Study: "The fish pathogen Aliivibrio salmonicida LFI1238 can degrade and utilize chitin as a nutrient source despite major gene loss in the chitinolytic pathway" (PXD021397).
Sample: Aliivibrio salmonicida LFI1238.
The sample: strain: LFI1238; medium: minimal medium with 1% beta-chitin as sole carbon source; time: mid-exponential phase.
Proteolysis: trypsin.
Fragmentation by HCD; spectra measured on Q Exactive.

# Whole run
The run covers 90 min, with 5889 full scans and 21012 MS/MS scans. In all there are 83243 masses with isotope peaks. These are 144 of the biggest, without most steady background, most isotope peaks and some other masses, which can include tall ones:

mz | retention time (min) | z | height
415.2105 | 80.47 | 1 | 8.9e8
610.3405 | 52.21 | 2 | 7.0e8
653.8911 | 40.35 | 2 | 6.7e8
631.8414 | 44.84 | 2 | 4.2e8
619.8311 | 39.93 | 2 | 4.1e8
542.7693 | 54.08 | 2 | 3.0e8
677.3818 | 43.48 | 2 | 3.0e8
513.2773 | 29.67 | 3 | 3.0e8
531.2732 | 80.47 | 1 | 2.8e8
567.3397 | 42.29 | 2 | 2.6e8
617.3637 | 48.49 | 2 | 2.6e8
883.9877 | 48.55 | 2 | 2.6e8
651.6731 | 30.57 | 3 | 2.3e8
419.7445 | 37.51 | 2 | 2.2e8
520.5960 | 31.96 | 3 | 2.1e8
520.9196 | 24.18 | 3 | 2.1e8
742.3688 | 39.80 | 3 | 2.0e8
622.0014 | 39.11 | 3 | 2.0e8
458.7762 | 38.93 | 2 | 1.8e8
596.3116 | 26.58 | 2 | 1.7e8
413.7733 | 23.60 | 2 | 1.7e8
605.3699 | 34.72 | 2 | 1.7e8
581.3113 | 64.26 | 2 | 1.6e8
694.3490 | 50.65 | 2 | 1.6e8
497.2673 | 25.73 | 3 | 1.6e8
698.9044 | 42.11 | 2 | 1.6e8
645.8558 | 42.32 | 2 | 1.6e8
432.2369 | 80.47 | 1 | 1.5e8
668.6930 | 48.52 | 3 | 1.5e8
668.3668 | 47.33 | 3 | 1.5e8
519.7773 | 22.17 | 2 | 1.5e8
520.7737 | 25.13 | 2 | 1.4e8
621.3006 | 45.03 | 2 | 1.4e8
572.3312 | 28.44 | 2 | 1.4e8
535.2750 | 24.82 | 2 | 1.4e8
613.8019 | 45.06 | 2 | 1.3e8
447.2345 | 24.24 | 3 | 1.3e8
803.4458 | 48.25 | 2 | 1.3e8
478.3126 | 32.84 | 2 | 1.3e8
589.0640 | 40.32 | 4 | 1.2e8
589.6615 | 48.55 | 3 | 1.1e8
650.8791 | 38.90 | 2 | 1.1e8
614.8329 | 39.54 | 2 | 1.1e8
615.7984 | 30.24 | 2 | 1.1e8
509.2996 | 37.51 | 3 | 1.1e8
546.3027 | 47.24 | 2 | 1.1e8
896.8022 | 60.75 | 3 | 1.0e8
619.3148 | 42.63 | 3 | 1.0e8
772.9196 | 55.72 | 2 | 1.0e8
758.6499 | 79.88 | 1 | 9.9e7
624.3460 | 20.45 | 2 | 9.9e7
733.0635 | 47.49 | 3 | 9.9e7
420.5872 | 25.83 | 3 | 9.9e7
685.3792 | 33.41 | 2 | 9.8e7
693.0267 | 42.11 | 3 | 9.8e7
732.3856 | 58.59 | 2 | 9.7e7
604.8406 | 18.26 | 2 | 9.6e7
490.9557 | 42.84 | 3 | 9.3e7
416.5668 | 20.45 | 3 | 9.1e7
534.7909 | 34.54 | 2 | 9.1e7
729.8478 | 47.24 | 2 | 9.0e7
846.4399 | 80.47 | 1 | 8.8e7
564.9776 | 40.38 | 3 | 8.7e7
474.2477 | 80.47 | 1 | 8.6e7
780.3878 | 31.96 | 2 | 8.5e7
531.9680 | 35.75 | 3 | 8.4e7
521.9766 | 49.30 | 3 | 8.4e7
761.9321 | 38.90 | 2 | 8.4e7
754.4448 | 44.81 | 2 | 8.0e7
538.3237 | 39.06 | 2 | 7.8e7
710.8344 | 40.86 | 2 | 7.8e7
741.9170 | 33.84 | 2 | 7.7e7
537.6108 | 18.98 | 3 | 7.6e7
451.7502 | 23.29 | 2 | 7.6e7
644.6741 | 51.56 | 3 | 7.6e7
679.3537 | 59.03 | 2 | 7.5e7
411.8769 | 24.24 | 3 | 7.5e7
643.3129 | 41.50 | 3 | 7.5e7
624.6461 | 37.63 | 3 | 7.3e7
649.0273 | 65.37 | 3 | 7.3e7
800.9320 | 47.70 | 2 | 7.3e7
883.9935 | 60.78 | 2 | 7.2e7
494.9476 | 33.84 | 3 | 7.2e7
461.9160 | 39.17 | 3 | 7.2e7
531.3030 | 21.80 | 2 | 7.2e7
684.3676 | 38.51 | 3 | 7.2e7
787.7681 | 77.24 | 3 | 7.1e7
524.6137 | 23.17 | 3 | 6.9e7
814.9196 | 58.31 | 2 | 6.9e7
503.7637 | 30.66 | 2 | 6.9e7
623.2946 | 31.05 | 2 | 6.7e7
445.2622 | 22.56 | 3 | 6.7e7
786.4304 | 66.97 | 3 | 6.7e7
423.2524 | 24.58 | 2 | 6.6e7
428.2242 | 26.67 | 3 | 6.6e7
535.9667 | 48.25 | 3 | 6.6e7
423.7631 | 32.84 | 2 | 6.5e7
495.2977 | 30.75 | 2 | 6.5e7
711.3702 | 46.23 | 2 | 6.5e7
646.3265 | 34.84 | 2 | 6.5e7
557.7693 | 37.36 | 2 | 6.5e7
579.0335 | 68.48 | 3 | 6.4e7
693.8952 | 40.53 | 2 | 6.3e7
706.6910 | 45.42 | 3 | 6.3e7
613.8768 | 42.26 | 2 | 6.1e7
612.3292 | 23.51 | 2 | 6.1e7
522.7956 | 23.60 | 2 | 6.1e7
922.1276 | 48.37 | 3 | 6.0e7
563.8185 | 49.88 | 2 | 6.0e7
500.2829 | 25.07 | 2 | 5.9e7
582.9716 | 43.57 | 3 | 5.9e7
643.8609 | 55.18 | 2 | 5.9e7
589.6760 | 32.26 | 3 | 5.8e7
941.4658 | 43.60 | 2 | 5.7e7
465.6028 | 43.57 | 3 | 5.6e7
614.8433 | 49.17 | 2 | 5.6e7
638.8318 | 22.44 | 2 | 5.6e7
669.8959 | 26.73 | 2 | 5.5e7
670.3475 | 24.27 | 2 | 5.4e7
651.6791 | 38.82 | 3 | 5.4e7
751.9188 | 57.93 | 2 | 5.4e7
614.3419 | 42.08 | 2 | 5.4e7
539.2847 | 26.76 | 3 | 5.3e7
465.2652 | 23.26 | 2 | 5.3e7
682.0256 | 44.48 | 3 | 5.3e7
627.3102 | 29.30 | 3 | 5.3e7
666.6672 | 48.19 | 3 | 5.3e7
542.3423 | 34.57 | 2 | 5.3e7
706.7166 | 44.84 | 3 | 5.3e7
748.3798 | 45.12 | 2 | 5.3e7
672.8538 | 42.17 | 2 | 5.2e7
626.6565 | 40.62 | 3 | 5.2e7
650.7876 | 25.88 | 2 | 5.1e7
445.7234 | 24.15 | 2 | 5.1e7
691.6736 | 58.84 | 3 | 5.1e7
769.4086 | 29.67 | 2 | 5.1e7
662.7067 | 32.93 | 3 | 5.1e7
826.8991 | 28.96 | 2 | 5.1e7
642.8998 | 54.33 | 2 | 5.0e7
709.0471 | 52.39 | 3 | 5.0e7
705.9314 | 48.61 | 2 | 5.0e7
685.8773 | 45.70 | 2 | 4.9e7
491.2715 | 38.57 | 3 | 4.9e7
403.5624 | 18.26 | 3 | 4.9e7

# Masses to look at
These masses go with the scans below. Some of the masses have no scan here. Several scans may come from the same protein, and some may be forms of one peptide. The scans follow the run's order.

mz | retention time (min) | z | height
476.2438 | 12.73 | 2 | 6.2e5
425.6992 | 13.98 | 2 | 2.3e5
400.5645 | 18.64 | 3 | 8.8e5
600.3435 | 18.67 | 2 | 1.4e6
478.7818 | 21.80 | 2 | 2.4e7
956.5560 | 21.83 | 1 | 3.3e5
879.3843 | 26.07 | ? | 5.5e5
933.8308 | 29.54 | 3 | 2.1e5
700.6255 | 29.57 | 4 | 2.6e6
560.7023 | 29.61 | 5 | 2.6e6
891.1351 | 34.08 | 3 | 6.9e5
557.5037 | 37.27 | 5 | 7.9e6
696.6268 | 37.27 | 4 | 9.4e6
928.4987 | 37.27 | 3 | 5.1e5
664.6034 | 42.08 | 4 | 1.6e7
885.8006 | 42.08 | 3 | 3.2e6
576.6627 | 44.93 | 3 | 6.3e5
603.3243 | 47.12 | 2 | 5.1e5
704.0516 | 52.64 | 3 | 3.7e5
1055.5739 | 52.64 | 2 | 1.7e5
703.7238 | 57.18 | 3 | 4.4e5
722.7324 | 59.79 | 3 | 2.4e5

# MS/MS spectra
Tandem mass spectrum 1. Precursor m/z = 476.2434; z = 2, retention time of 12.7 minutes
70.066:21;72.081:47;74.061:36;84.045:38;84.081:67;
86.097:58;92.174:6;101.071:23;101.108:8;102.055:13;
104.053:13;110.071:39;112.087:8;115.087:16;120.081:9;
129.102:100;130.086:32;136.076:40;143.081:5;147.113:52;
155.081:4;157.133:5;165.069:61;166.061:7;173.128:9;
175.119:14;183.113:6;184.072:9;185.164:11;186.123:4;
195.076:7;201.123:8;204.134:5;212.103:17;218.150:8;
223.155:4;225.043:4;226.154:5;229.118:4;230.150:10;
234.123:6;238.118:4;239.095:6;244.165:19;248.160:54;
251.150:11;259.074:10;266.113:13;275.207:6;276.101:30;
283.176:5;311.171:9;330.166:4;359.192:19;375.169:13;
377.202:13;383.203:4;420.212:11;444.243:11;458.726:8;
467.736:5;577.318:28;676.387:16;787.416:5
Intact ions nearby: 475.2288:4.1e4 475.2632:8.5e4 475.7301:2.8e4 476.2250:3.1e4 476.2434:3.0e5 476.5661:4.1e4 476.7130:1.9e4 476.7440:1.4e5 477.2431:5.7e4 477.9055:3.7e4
Peak assignments: 147.113 = y1; 248.160 = y2; 377.202 = y3; 577.318 = y5; 676.387 = y6; 276.101 = b2; 375.169 = b3; 129.102 = y1-H2O; 130.086 = y1-NH3; 230.150 = y2-H2O; 359.192 = y3-H2O; 787.416 = y7-NH3; 212.103 = b2-CH4SO; 259.074 = b2-NH3; 311.171 = b3-CH4SO; 444.243 = p-CH4SO++; 467.736 = p-NH3++; 330.166 = internal TVE; 72.081 = imm(V); 74.061 = imm(T); 84.045 = imm(E-H2O); 84.081 = imm(K-NH3); 101.071 = imm(Q); 101.108 = imm(K); 102.055 = imm(E); 104.053 = imm(M)
Call: M(+15.99)QVTVETK, 99%
Protein: Trigger factor (tig, B6EHK2)

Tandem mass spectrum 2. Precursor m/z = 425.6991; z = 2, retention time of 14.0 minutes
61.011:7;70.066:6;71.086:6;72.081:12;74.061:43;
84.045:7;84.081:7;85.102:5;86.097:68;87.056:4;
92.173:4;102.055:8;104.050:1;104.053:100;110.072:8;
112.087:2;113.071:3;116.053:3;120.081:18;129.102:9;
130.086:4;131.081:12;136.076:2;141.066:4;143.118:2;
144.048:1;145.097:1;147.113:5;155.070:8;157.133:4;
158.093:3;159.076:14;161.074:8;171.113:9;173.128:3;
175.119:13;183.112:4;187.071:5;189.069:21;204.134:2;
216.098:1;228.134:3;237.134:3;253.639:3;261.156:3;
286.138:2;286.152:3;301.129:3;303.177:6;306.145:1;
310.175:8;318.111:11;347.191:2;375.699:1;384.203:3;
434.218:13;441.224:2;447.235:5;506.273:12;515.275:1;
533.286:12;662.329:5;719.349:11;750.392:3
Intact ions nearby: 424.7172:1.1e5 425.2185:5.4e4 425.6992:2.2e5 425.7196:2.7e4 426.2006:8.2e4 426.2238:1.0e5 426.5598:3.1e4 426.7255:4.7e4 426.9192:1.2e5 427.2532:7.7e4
Peak assignments: 175.119 = y1; 303.177 = y2; 434.218 = y3; 533.286 = y4; 662.329 = y5; 719.349 = y6; 189.069 = b2; 318.111 = b3; 158.093 = y1-NH3; 286.152 = y2-NH3; 515.275 = y4-H2O; 161.074 = a2; 286.138 = internal GEV; 72.081 = imm(V); 84.045 = imm(E-H2O); 102.055 = imm(E); 104.053 = imm(M); 112.087 = imm(R-NH3)
Call: MGEVMQR, 99%
Protein: Trigger factor (tig, B6EHK2)

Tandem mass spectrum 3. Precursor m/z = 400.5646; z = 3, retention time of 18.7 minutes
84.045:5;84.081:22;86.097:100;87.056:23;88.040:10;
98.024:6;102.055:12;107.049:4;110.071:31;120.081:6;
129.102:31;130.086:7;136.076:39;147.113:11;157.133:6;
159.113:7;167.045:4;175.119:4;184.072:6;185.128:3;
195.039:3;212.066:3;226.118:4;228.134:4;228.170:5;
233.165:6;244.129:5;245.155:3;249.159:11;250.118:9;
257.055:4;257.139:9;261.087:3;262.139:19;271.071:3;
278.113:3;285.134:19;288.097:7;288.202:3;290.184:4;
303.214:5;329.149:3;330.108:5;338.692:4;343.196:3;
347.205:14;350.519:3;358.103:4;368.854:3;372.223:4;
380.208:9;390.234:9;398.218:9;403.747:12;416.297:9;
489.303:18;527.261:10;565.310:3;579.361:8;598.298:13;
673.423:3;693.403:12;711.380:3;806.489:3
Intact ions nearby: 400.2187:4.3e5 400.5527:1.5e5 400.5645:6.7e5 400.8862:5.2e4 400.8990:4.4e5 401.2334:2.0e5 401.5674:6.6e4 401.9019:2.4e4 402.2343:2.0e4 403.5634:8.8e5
Peak assignments: 147.113 = y1; 262.139 = y2; 390.234 = y3; 489.303 = y4; 245.155 = y4++; 673.423 = y6; 285.134 = b2; 398.218 = b3; 527.261 = b4; 598.298 = b5; 711.380 = b6; 129.102 = y1-H2O; 130.086 = y1-NH3; 244.129 = y2-H2O; 372.223 = y3-H2O; 380.208 = b3-H2O; 257.139 = a2; 157.133 = internal AI-CO; 185.128 = internal AI; 228.170 = internal VK; 343.196 = internal VKD; 84.045 = imm(E-H2O); 84.081 = imm(K-NH3); 86.097 = imm(L/I); 88.040 = imm(D); 102.055 = imm(E); 110.071 = imm(H); 120.081 = imm(F)
Call: HFIEAIVKDK, 99%
Protein: Trigger factor (tig, B6EHK2)

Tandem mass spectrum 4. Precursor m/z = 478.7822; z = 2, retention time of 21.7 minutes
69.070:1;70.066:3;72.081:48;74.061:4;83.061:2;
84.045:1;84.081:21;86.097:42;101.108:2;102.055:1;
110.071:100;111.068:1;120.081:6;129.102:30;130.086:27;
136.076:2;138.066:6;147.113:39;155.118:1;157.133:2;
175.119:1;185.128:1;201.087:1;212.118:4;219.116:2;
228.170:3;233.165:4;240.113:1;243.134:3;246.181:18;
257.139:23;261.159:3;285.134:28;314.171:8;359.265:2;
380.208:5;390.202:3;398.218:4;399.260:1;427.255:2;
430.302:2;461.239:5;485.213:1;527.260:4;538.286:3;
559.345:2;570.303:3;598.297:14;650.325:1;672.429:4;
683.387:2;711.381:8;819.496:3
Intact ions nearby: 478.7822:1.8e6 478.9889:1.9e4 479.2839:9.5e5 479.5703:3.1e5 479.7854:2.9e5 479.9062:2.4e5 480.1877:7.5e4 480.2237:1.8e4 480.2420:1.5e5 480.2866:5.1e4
Compared with scan 3, the neutral mass is about 243.12 Da lighter. Shared peaks include scan 3's b2, b3, b4, b5, b6 and y1. Moved by the same mass: that scan's y4 to 246.181 (y2 here), y6 to 430.302 (y4 here).
Peak assignments: 147.113 = y1; 246.181 = y2; 359.265 = y3; 430.302 = y4; 559.345 = y5; 672.429 = y6; 819.496 = y7; 285.134 = b2; 398.218 = b3; 527.260 = b4; 598.297 = b5; 711.381 = b6; 129.102 = y1-H2O; 130.086 = y1-NH3; 228.170 = y2-H2O; 380.208 = b3-H2O; 257.139 = a2; 570.303 = a5; 683.387 = a6; 157.133 = internal AI-CO; 185.128 = internal AI; 201.087 = internal EA; 233.165 = internal FI-CO; 243.134 = internal IE; 261.159 = internal FI; 314.171 = internal IEA; 390.202 = internal FIE; 427.255 = internal IEAI; 461.239 = internal FIEA; 72.081 = imm(V); 84.045 = imm(E-H2O); 84.081 = imm(K-NH3); 86.097 = imm(L/I); 101.108 = imm(K); 102.055 = imm(E); 110.071 = imm(H); 120.081 = imm(F)
Call: HFIEAIVK, 99%
Protein: Trigger factor (tig, B6EHK2)

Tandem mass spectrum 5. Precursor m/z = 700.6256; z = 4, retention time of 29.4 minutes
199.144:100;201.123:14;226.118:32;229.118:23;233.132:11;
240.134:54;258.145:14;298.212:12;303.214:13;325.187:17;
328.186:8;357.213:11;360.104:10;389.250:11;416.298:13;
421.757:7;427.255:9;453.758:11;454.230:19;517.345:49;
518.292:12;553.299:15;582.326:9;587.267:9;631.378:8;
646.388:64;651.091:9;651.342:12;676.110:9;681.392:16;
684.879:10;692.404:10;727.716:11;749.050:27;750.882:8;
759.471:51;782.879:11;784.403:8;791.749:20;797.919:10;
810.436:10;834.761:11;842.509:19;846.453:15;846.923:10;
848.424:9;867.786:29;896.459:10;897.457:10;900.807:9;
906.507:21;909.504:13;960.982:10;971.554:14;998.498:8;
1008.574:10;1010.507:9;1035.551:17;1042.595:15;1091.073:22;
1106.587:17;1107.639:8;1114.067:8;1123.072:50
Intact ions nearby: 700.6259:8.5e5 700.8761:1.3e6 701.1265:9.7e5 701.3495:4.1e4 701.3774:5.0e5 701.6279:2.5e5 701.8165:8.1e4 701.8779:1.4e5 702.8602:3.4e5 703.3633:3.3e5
Peak assignments: 303.214 = y2; 416.298 = y3; 517.345 = y4; 646.388 = y5; 759.471 = y6; 906.507 = y7; 453.758 = y7++; 1035.551 = y8; 1106.587 = y9; 782.879 = y13++; 846.923 = y14++; 896.459 = y15++; 960.982 = y16++; 1010.507 = y17++; 1123.072 = y19++; 749.050 = y19+++; 791.749 = y20+++; 834.761 = y21+++; 867.786 = y22+++; 651.091 = y22++++; 900.807 = y23+++; 199.144 = b2; 298.212 = b3; 427.255 = b4; 1008.574 = b9; 1107.639 = b10; 797.919 = b14++; 842.509 = y7-CH4SO; 421.757 = y7-CH4SO++; 971.554 = y8-CH4SO; 1042.595 = y9-CH4SO; 750.882 = y13-CH4SO++; 1091.073 = y19-CH4SO++; 1114.067 = y19-H2O++; 201.123 = internal VE-CO; 226.118 = internal PQ; 229.118 = internal VE; 240.134 = internal EK-H2O; 258.145 = internal EK; 325.187 = internal PQV; 328.186 = internal VVE; 357.213 = internal VEK; 360.104 = internal DED; 454.230 = internal PQVE; 553.299 = internal PQVEV; 681.392 = internal PQVEVK; 651.342 = y22++++ 13C
Call: VVVEKPQVEVKDEDVAEM(+15.99)LETLRK, 99%
Protein: Trigger factor (tig, B6EHK2)

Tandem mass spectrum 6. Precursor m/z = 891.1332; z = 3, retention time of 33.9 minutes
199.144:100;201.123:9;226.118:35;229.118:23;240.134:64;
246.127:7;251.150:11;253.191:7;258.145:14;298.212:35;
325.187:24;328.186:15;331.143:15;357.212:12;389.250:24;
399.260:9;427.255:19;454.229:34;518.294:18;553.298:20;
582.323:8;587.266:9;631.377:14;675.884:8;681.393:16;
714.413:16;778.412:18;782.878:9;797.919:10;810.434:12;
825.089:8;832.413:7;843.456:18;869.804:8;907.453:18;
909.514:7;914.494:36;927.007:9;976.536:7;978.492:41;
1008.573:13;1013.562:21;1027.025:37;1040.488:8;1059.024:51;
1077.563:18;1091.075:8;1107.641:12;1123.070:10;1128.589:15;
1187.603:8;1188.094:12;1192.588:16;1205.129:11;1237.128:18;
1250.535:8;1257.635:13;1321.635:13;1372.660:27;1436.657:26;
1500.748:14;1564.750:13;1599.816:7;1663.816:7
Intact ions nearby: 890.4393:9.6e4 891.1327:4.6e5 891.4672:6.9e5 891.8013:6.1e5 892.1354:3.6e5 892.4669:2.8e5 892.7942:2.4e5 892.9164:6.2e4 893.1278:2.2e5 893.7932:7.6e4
Relative to scan 5, the neutral mass is about 128.10 Da lighter. Shared peaks include scan 5's b2, b3, b4, b9, b10 and b14++. Shifted by that mass: scan 5's y4 to 389.250 (y3 here), y5 to 518.294 (y4 here), y6 to 631.377 (y5 here), y7 to 778.412 (y6 here), y8 to 907.453 (y7 here).
Peak assignments: 389.250 = y3; 518.294 = y4; 631.377 = y5; 778.412 = y6; 907.453 = y7; 454.229 = y7++; 978.492 = y8; 1077.563 = y9; 1192.588 = y10; 1321.635 = y11; 1436.657 = y12; 1564.750 = y13; 782.878 = y13++; 1663.816 = y14; 832.413 = y14++; 1059.024 = y18++; 1123.070 = y19++; 1187.603 = y20++; 1237.128 = y21++; 825.089 = y21+++; 199.144 = b2; 298.212 = b3; 427.255 = b4; 1008.573 = b9; 1107.641 = b10; 675.884 = b12++; 797.919 = b14++; 714.413 = y6-CH4SO; 843.456 = y7-CH4SO; 914.494 = y8-CH4SO; 1013.562 = y9-CH4SO; 1128.589 = y10-CH4SO; 1257.635 = y11-CH4SO; 1372.660 = y12-CH4SO; 1500.748 = y13-CH4SO; 1599.816 = y14-CH4SO; 1027.025 = y18-CH4SO++; 1091.075 = y19-CH4SO++; 1205.129 = y21-CH4SO++; 399.260 = a4; 869.804 = p-CH4SO+++; 201.123 = internal VE-CO; 226.118 = internal PQ; 229.118 = internal VE; 240.134 = internal EK-H2O; 258.145 = internal EK; 325.187 = internal PQV; 328.186 = internal VVE; 357.212 = internal VEK; 553.298 = internal PQVEV; 681.393 = internal PQVEVK; 1188.094 = y20++ 13C
Call: VVVEKPQVEVKDEDVAEM(+15.99)LETLR, 99%
Protein: Trigger factor (tig, B6EHK2)

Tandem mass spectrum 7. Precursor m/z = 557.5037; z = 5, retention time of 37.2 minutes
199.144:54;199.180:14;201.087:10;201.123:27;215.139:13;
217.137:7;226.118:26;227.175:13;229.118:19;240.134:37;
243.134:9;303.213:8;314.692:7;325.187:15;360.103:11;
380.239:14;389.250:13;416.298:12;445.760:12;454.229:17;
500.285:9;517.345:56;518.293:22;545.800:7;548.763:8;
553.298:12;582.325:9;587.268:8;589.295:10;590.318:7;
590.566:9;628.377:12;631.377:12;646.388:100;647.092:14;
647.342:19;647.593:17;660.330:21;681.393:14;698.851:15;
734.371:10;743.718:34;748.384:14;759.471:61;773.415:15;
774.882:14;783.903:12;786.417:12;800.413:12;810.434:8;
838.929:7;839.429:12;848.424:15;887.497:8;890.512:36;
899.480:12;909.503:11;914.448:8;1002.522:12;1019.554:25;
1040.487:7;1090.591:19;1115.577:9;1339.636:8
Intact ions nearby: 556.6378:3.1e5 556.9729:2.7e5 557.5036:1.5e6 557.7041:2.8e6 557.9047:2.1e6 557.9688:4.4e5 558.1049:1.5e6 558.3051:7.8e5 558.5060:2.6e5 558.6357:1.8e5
Compared with scan 5, the neutral mass is about 15.99 Da lighter. Shared peaks include scan 5's b2, y2, y3, y4, y5 and y6. Moved by the same mass, divided by the ion's charge: scan 5's y7 to 890.512, y7++ to 445.760, y8 to 1019.554, y9 to 1090.591, y13++ to 774.882.
Peak assignments: 303.213 = y2; 416.298 = y3; 517.345 = y4; 646.388 = y5; 759.471 = y6; 380.239 = y6++; 890.512 = y7; 445.760 = y7++; 1019.554 = y8; 1090.591 = y9; 545.800 = y9++; 774.882 = y13++; 838.929 = y14++; 1002.522 = y17++; 743.718 = y19+++; 786.417 = y20+++; 199.144 = b2; 628.377 = y5-H2O; 314.692 = y5-H2O++; 201.087 = internal AE; 201.123 = internal VE-CO; 215.139 = internal TL; 226.118 = internal PQ; 229.118 = internal VE; 243.134 = internal LE; 325.187 = internal PQV; 360.103 = internal DED; 454.229 = internal PQVE; 500.285 = internal ETLR; 553.298 = internal PQVEV; 681.393 = internal PQVEVK; 839.429 = y14++ 13C
Call: VVVEKPQVEVKDEDVAEMLETLRK, 98%
Protein: Trigger factor (tig, B6EHK2)
Probably co-isolated: KGDEISAVVLAVDAER (3+, m/z 557.97): 589.295 = y5; 660.330 = y6; 773.415 = y7; 800.413 = b8; 899.480 = b9

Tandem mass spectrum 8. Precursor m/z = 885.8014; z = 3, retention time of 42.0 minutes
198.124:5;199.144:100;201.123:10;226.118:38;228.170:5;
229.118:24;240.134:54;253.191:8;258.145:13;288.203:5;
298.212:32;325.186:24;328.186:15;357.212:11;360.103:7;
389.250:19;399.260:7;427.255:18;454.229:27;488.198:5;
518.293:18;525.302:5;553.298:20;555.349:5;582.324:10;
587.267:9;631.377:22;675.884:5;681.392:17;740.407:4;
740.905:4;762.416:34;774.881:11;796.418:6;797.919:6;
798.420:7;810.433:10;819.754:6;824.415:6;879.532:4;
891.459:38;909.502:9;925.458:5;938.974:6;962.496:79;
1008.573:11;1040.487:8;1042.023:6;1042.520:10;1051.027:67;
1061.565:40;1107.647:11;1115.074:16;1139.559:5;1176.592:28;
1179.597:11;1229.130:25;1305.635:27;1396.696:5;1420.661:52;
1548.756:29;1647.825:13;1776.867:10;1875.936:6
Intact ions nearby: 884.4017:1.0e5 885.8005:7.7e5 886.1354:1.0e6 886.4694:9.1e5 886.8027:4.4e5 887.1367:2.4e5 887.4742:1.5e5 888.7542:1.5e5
Relative to scan 6, this peptide measures about 16.00 Da lighter. Recurring here: that scan's b4, b9, b10, b12++, b14++, y3, y4 and y5. Moved by the same mass: scan 6's y6 to 762.416, y7 to 891.459, y8 to 962.496, y9 to 1061.565, y10 to 1176.592.
Peak assignments: 288.203 = y2; 389.250 = y3; 518.293 = y4; 631.377 = y5; 762.416 = y6; 891.459 = y7; 962.496 = y8; 1061.565 = y9; 1176.592 = y10; 1305.635 = y11; 1420.661 = y12; 1548.756 = y13; 774.881 = y13++; 1647.825 = y14; 824.415 = y14++; 1776.867 = y15; 1875.936 = y16; 1051.027 = y18++; 1115.074 = y19++; 1179.597 = y20++; 1229.130 = y21++; 819.754 = y21+++; 199.144 = b2; 298.212 = b3; 427.255 = b4; 555.349 = b5; 879.532 = b8; 1008.573 = b9; 1107.647 = b10; 675.884 = b12++; 740.407 = b13++; 797.919 = b14++; 1042.023 = y18-H2O++; 1042.520 = y18-NH3++; 938.974 = b17-NH3++; 399.260 = a4; 198.124 = internal PQ-CO; 201.123 = internal VE-CO; 226.118 = internal PQ; 228.170 = internal VK; 229.118 = internal VE; 240.134 = internal EK-H2O; 258.145 = internal EK; 325.186 = internal PQV; 328.186 = internal VVE; 357.212 = internal VEK; 360.103 = internal DED; 454.229 = internal PQVE; 488.198 = internal KDED; 553.298 = internal PQVEV; 681.392 = internal PQVEVK; 740.905 = b13++ 13C; 798.420 = b14++ 13C
Call: VVVEKPQVEVKDEDVAEMLETLR, 99%
Protein: Trigger factor (tig, B6EHK2)

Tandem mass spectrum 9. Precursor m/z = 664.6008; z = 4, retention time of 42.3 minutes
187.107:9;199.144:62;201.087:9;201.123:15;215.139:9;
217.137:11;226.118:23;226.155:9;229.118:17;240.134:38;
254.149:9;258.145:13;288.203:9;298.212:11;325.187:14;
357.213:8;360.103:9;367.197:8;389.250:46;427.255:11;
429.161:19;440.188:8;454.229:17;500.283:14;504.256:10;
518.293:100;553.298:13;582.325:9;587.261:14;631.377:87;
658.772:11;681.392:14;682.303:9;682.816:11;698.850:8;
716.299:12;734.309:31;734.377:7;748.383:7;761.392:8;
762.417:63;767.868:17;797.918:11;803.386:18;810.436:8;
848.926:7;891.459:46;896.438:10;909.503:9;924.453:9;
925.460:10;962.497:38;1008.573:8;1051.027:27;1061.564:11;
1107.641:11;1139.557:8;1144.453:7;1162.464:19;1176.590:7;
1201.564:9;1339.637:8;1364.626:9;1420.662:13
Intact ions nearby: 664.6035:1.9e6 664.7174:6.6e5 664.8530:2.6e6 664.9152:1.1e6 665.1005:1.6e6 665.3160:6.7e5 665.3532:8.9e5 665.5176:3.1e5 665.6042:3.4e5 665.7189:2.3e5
Same neutral mass as scan 8, in a different charge state and at about the same time. The peaks in common include that scan's y5, y6, y7, y8, y9, y10, y12 and y18++.
Peak assignments: 288.203 = y2; 389.250 = y3; 518.293 = y4; 631.377 = y5; 762.417 = y6; 891.459 = y7; 962.497 = y8; 1061.564 = y9; 1176.590 = y10; 1420.662 = y12; 1051.027 = y18++; 199.144 = b2; 298.212 = b3; 427.255 = b4; 1008.573 = b9; 1107.641 = b10; 797.918 = b14++; 500.283 = y4-H2O; 201.087 = internal AE; 201.123 = internal VE-CO; 215.139 = internal TL; 226.118 = internal PQ; 226.155 = internal KP; 229.118 = internal VE; 240.134 = internal EK-H2O; 258.145 = internal EK; 325.187 = internal PQV; 357.213 = internal VEK; 360.103 = internal DED; 454.229 = internal PQVE; 553.298 = internal PQVEV; 681.392 = internal PQVEVK
Call: VVVEKPQVEVKDEDVAEMLETLR, 99%
Protein: Trigger factor (tig, B6EHK2)

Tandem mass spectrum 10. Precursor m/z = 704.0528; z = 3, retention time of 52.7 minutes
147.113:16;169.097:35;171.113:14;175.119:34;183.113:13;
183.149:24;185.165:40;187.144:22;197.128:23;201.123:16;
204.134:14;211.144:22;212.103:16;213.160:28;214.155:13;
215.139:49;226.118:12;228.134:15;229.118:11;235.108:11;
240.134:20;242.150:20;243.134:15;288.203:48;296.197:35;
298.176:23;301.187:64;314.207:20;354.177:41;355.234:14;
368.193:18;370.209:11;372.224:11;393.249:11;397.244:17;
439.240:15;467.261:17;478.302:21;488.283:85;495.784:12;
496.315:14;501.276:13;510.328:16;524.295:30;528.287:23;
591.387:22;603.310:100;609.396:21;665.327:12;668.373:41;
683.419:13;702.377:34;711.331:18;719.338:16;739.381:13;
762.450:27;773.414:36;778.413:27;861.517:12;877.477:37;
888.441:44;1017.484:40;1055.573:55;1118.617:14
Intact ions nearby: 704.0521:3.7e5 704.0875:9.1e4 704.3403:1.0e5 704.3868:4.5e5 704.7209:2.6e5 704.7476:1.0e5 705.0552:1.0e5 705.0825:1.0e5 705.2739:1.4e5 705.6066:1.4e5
Peak assignments: 175.119 = y1; 288.203 = y2; 488.283 = y4; 603.310 = y5; 702.377 = y6; 773.414 = y7; 888.441 = y8; 1017.484 = y9; 213.160 = b2; 314.207 = b3; 296.197 = b3-H2O; 510.328 = b5-H2O; 609.396 = b6-H2O; 185.165 = a2; 1055.573 = p++; 240.134 = internal PAA; 298.176 = internal TVP; 354.177 = internal PAAN; 370.209 = internal AANI; 467.261 = internal PAANI
Call: VLTITVPAANIEDAVN(+0.98)AELR, 99%
Protein: Trigger factor (tig, B6EHK2)

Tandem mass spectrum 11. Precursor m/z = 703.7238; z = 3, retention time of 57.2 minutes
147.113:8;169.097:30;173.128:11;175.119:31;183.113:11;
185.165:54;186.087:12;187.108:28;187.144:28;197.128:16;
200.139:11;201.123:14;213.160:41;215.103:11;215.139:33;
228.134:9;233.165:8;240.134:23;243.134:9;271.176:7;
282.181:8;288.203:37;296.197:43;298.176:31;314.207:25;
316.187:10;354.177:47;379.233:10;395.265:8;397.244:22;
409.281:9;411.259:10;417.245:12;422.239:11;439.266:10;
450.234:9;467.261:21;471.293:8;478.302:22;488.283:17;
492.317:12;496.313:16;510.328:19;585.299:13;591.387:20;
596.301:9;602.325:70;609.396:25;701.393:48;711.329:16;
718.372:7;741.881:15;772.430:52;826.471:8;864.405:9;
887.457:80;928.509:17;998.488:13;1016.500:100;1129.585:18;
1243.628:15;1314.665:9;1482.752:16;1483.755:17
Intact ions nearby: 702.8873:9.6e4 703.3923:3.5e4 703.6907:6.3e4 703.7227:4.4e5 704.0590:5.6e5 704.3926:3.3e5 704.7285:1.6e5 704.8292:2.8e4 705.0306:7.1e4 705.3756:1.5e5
Against scan 10, this peptide measures about 0.99 Da lighter. Recurring here: scan 10's b2, b3, y1, y2 and y4. Moved by the same mass: scan 10's y5 to 602.325, y6 to 701.393, y7 to 772.430, y8 to 887.457, y9 to 1016.500.
Peak assignments: 175.119 = y1; 288.203 = y2; 417.245 = y3; 488.283 = y4; 602.325 = y5; 701.393 = y6; 772.430 = y7; 887.457 = y8; 1016.500 = y9; 1129.585 = y10; 1243.628 = y11; 1314.665 = y12; 1482.752 = y14; 741.881 = y14++; 213.160 = b2; 314.207 = b3; 271.176 = y2-NH3; 585.299 = y5-NH3; 998.488 = y9-H2O; 296.197 = b3-H2O; 409.281 = b4-H2O; 510.328 = b5-H2O; 609.396 = b6-H2O; 185.165 = a2; 169.097 = internal PA; 173.128 = internal TV-CO; 183.113 = internal TV-H2O; 186.087 = internal AN; 187.144 = internal LT-CO; 197.128 = internal VP; 200.139 = internal NI-CO; 201.123 = internal TV; 215.139 = internal LT; 228.134 = internal NI; 240.134 = internal PAA; 243.134 = internal IE; 298.176 = internal TVP; 316.187 = internal TIT; 354.177 = internal PAAN; 411.259 = internal ITVP; 467.261 = internal PAANI; 596.301 = internal PAANIE; 1483.755 = y14 13C
Call: VLTITVPAANIEDAVNAELR, 99%
Protein: Trigger factor (tig, B6EHK2)

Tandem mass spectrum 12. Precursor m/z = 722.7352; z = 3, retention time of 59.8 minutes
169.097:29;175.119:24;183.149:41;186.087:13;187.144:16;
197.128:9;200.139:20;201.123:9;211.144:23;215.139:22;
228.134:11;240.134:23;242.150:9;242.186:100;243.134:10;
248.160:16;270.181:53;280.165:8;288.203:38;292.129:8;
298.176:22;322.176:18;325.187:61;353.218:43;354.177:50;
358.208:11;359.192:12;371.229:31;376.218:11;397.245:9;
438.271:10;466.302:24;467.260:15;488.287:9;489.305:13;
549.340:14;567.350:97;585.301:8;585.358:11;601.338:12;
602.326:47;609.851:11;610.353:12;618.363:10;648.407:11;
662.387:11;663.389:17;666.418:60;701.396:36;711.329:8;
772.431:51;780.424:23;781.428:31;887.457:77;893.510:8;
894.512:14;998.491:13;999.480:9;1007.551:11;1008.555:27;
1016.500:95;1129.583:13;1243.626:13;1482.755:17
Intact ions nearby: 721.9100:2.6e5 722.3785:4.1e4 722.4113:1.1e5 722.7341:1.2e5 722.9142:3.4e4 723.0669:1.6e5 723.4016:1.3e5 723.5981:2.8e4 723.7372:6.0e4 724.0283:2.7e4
Peak assignments: 175.119 = y1; 288.203 = y2; 488.287 = y4; 602.326 = y5; 701.396 = y6; 772.431 = y7; 887.457 = y8; 1016.500 = y9; 1129.583 = y10; 1243.626 = y11; 1482.755 = y14; 270.181 = b2; 371.229 = b3; 585.358 = b5; 585.301 = y5-NH3; 998.491 = y9-H2O; 999.480 = y9-NH3; 353.218 = b3-H2O; 466.302 = b4-H2O; 567.350 = b5-H2O; 666.418 = b6-H2O; 242.186 = a2; 169.097 = internal PA; 186.087 = internal AN; 187.144 = internal LT-CO; 197.128 = internal VP; 200.139 = internal NI-CO; 201.123 = internal TV; 215.139 = internal LT; 228.134 = internal NI; 240.134 = internal PAA; 243.134 = internal IE; 280.165 = internal TVP-H2O; 298.176 = internal TVP; 354.177 = internal PAAN; 467.260 = internal PAANI
Call: (+57.02)-VLTITVPAANIEDAVNAELR, 40%
Protein: Trigger factor (tig, B6EHK2), if the peptide is right

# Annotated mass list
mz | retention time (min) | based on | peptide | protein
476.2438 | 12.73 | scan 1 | M(+15.99)QVTVETK | tig
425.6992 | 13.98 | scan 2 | MGEVMQR | tig
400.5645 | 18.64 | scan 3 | HFIEAIVKDK | tig
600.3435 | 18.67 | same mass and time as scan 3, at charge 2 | HFIEAIVKDK | tig
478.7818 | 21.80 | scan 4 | HFIEAIVK | tig
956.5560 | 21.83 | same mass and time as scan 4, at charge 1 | HFIEAIVK | tig
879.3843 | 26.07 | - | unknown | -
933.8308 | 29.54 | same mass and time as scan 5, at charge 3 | VVVEKPQVEVKDEDVAEM(+15.99)LETLRK | tig
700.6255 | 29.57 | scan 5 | VVVEKPQVEVKDEDVAEM(+15.99)LETLRK | tig
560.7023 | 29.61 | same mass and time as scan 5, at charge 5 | VVVEKPQVEVKDEDVAEM(+15.99)LETLRK | tig
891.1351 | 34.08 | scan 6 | VVVEKPQVEVKDEDVAEM(+15.99)LETLR | tig
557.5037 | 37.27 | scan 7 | VVVEKPQVEVKDEDVAEMLETLRK | tig
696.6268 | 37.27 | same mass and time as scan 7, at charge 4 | VVVEKPQVEVKDEDVAEMLETLRK | tig
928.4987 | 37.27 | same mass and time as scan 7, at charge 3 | VVVEKPQVEVKDEDVAEMLETLRK | tig
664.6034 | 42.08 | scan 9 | VVVEKPQVEVKDEDVAEMLETLR | tig
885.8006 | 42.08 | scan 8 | VVVEKPQVEVKDEDVAEMLETLR | tig
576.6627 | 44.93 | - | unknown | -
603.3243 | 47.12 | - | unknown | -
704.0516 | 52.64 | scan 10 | VLTITVPAANIEDAVN(+0.98)AELR | tig
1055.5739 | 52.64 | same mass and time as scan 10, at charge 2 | VLTITVPAANIEDAVN(+0.98)AELR | tig
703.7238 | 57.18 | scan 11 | VLTITVPAANIEDAVNAELR | tig
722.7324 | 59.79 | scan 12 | (+57.02)-VLTITVPAANIEDAVNAELR (only a guess) | tig, if the peptide is right

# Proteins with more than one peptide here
- Scans 1, 2, 3, 4, 5, 6, 7, 8, 9, 10 and 11: 7 peptides of Trigger factor (tig, B6EHK2). These scans cover residues 1-8, 14-33, 67-83 and 123-146 of its 432 residues. Scan 12 may belong here too.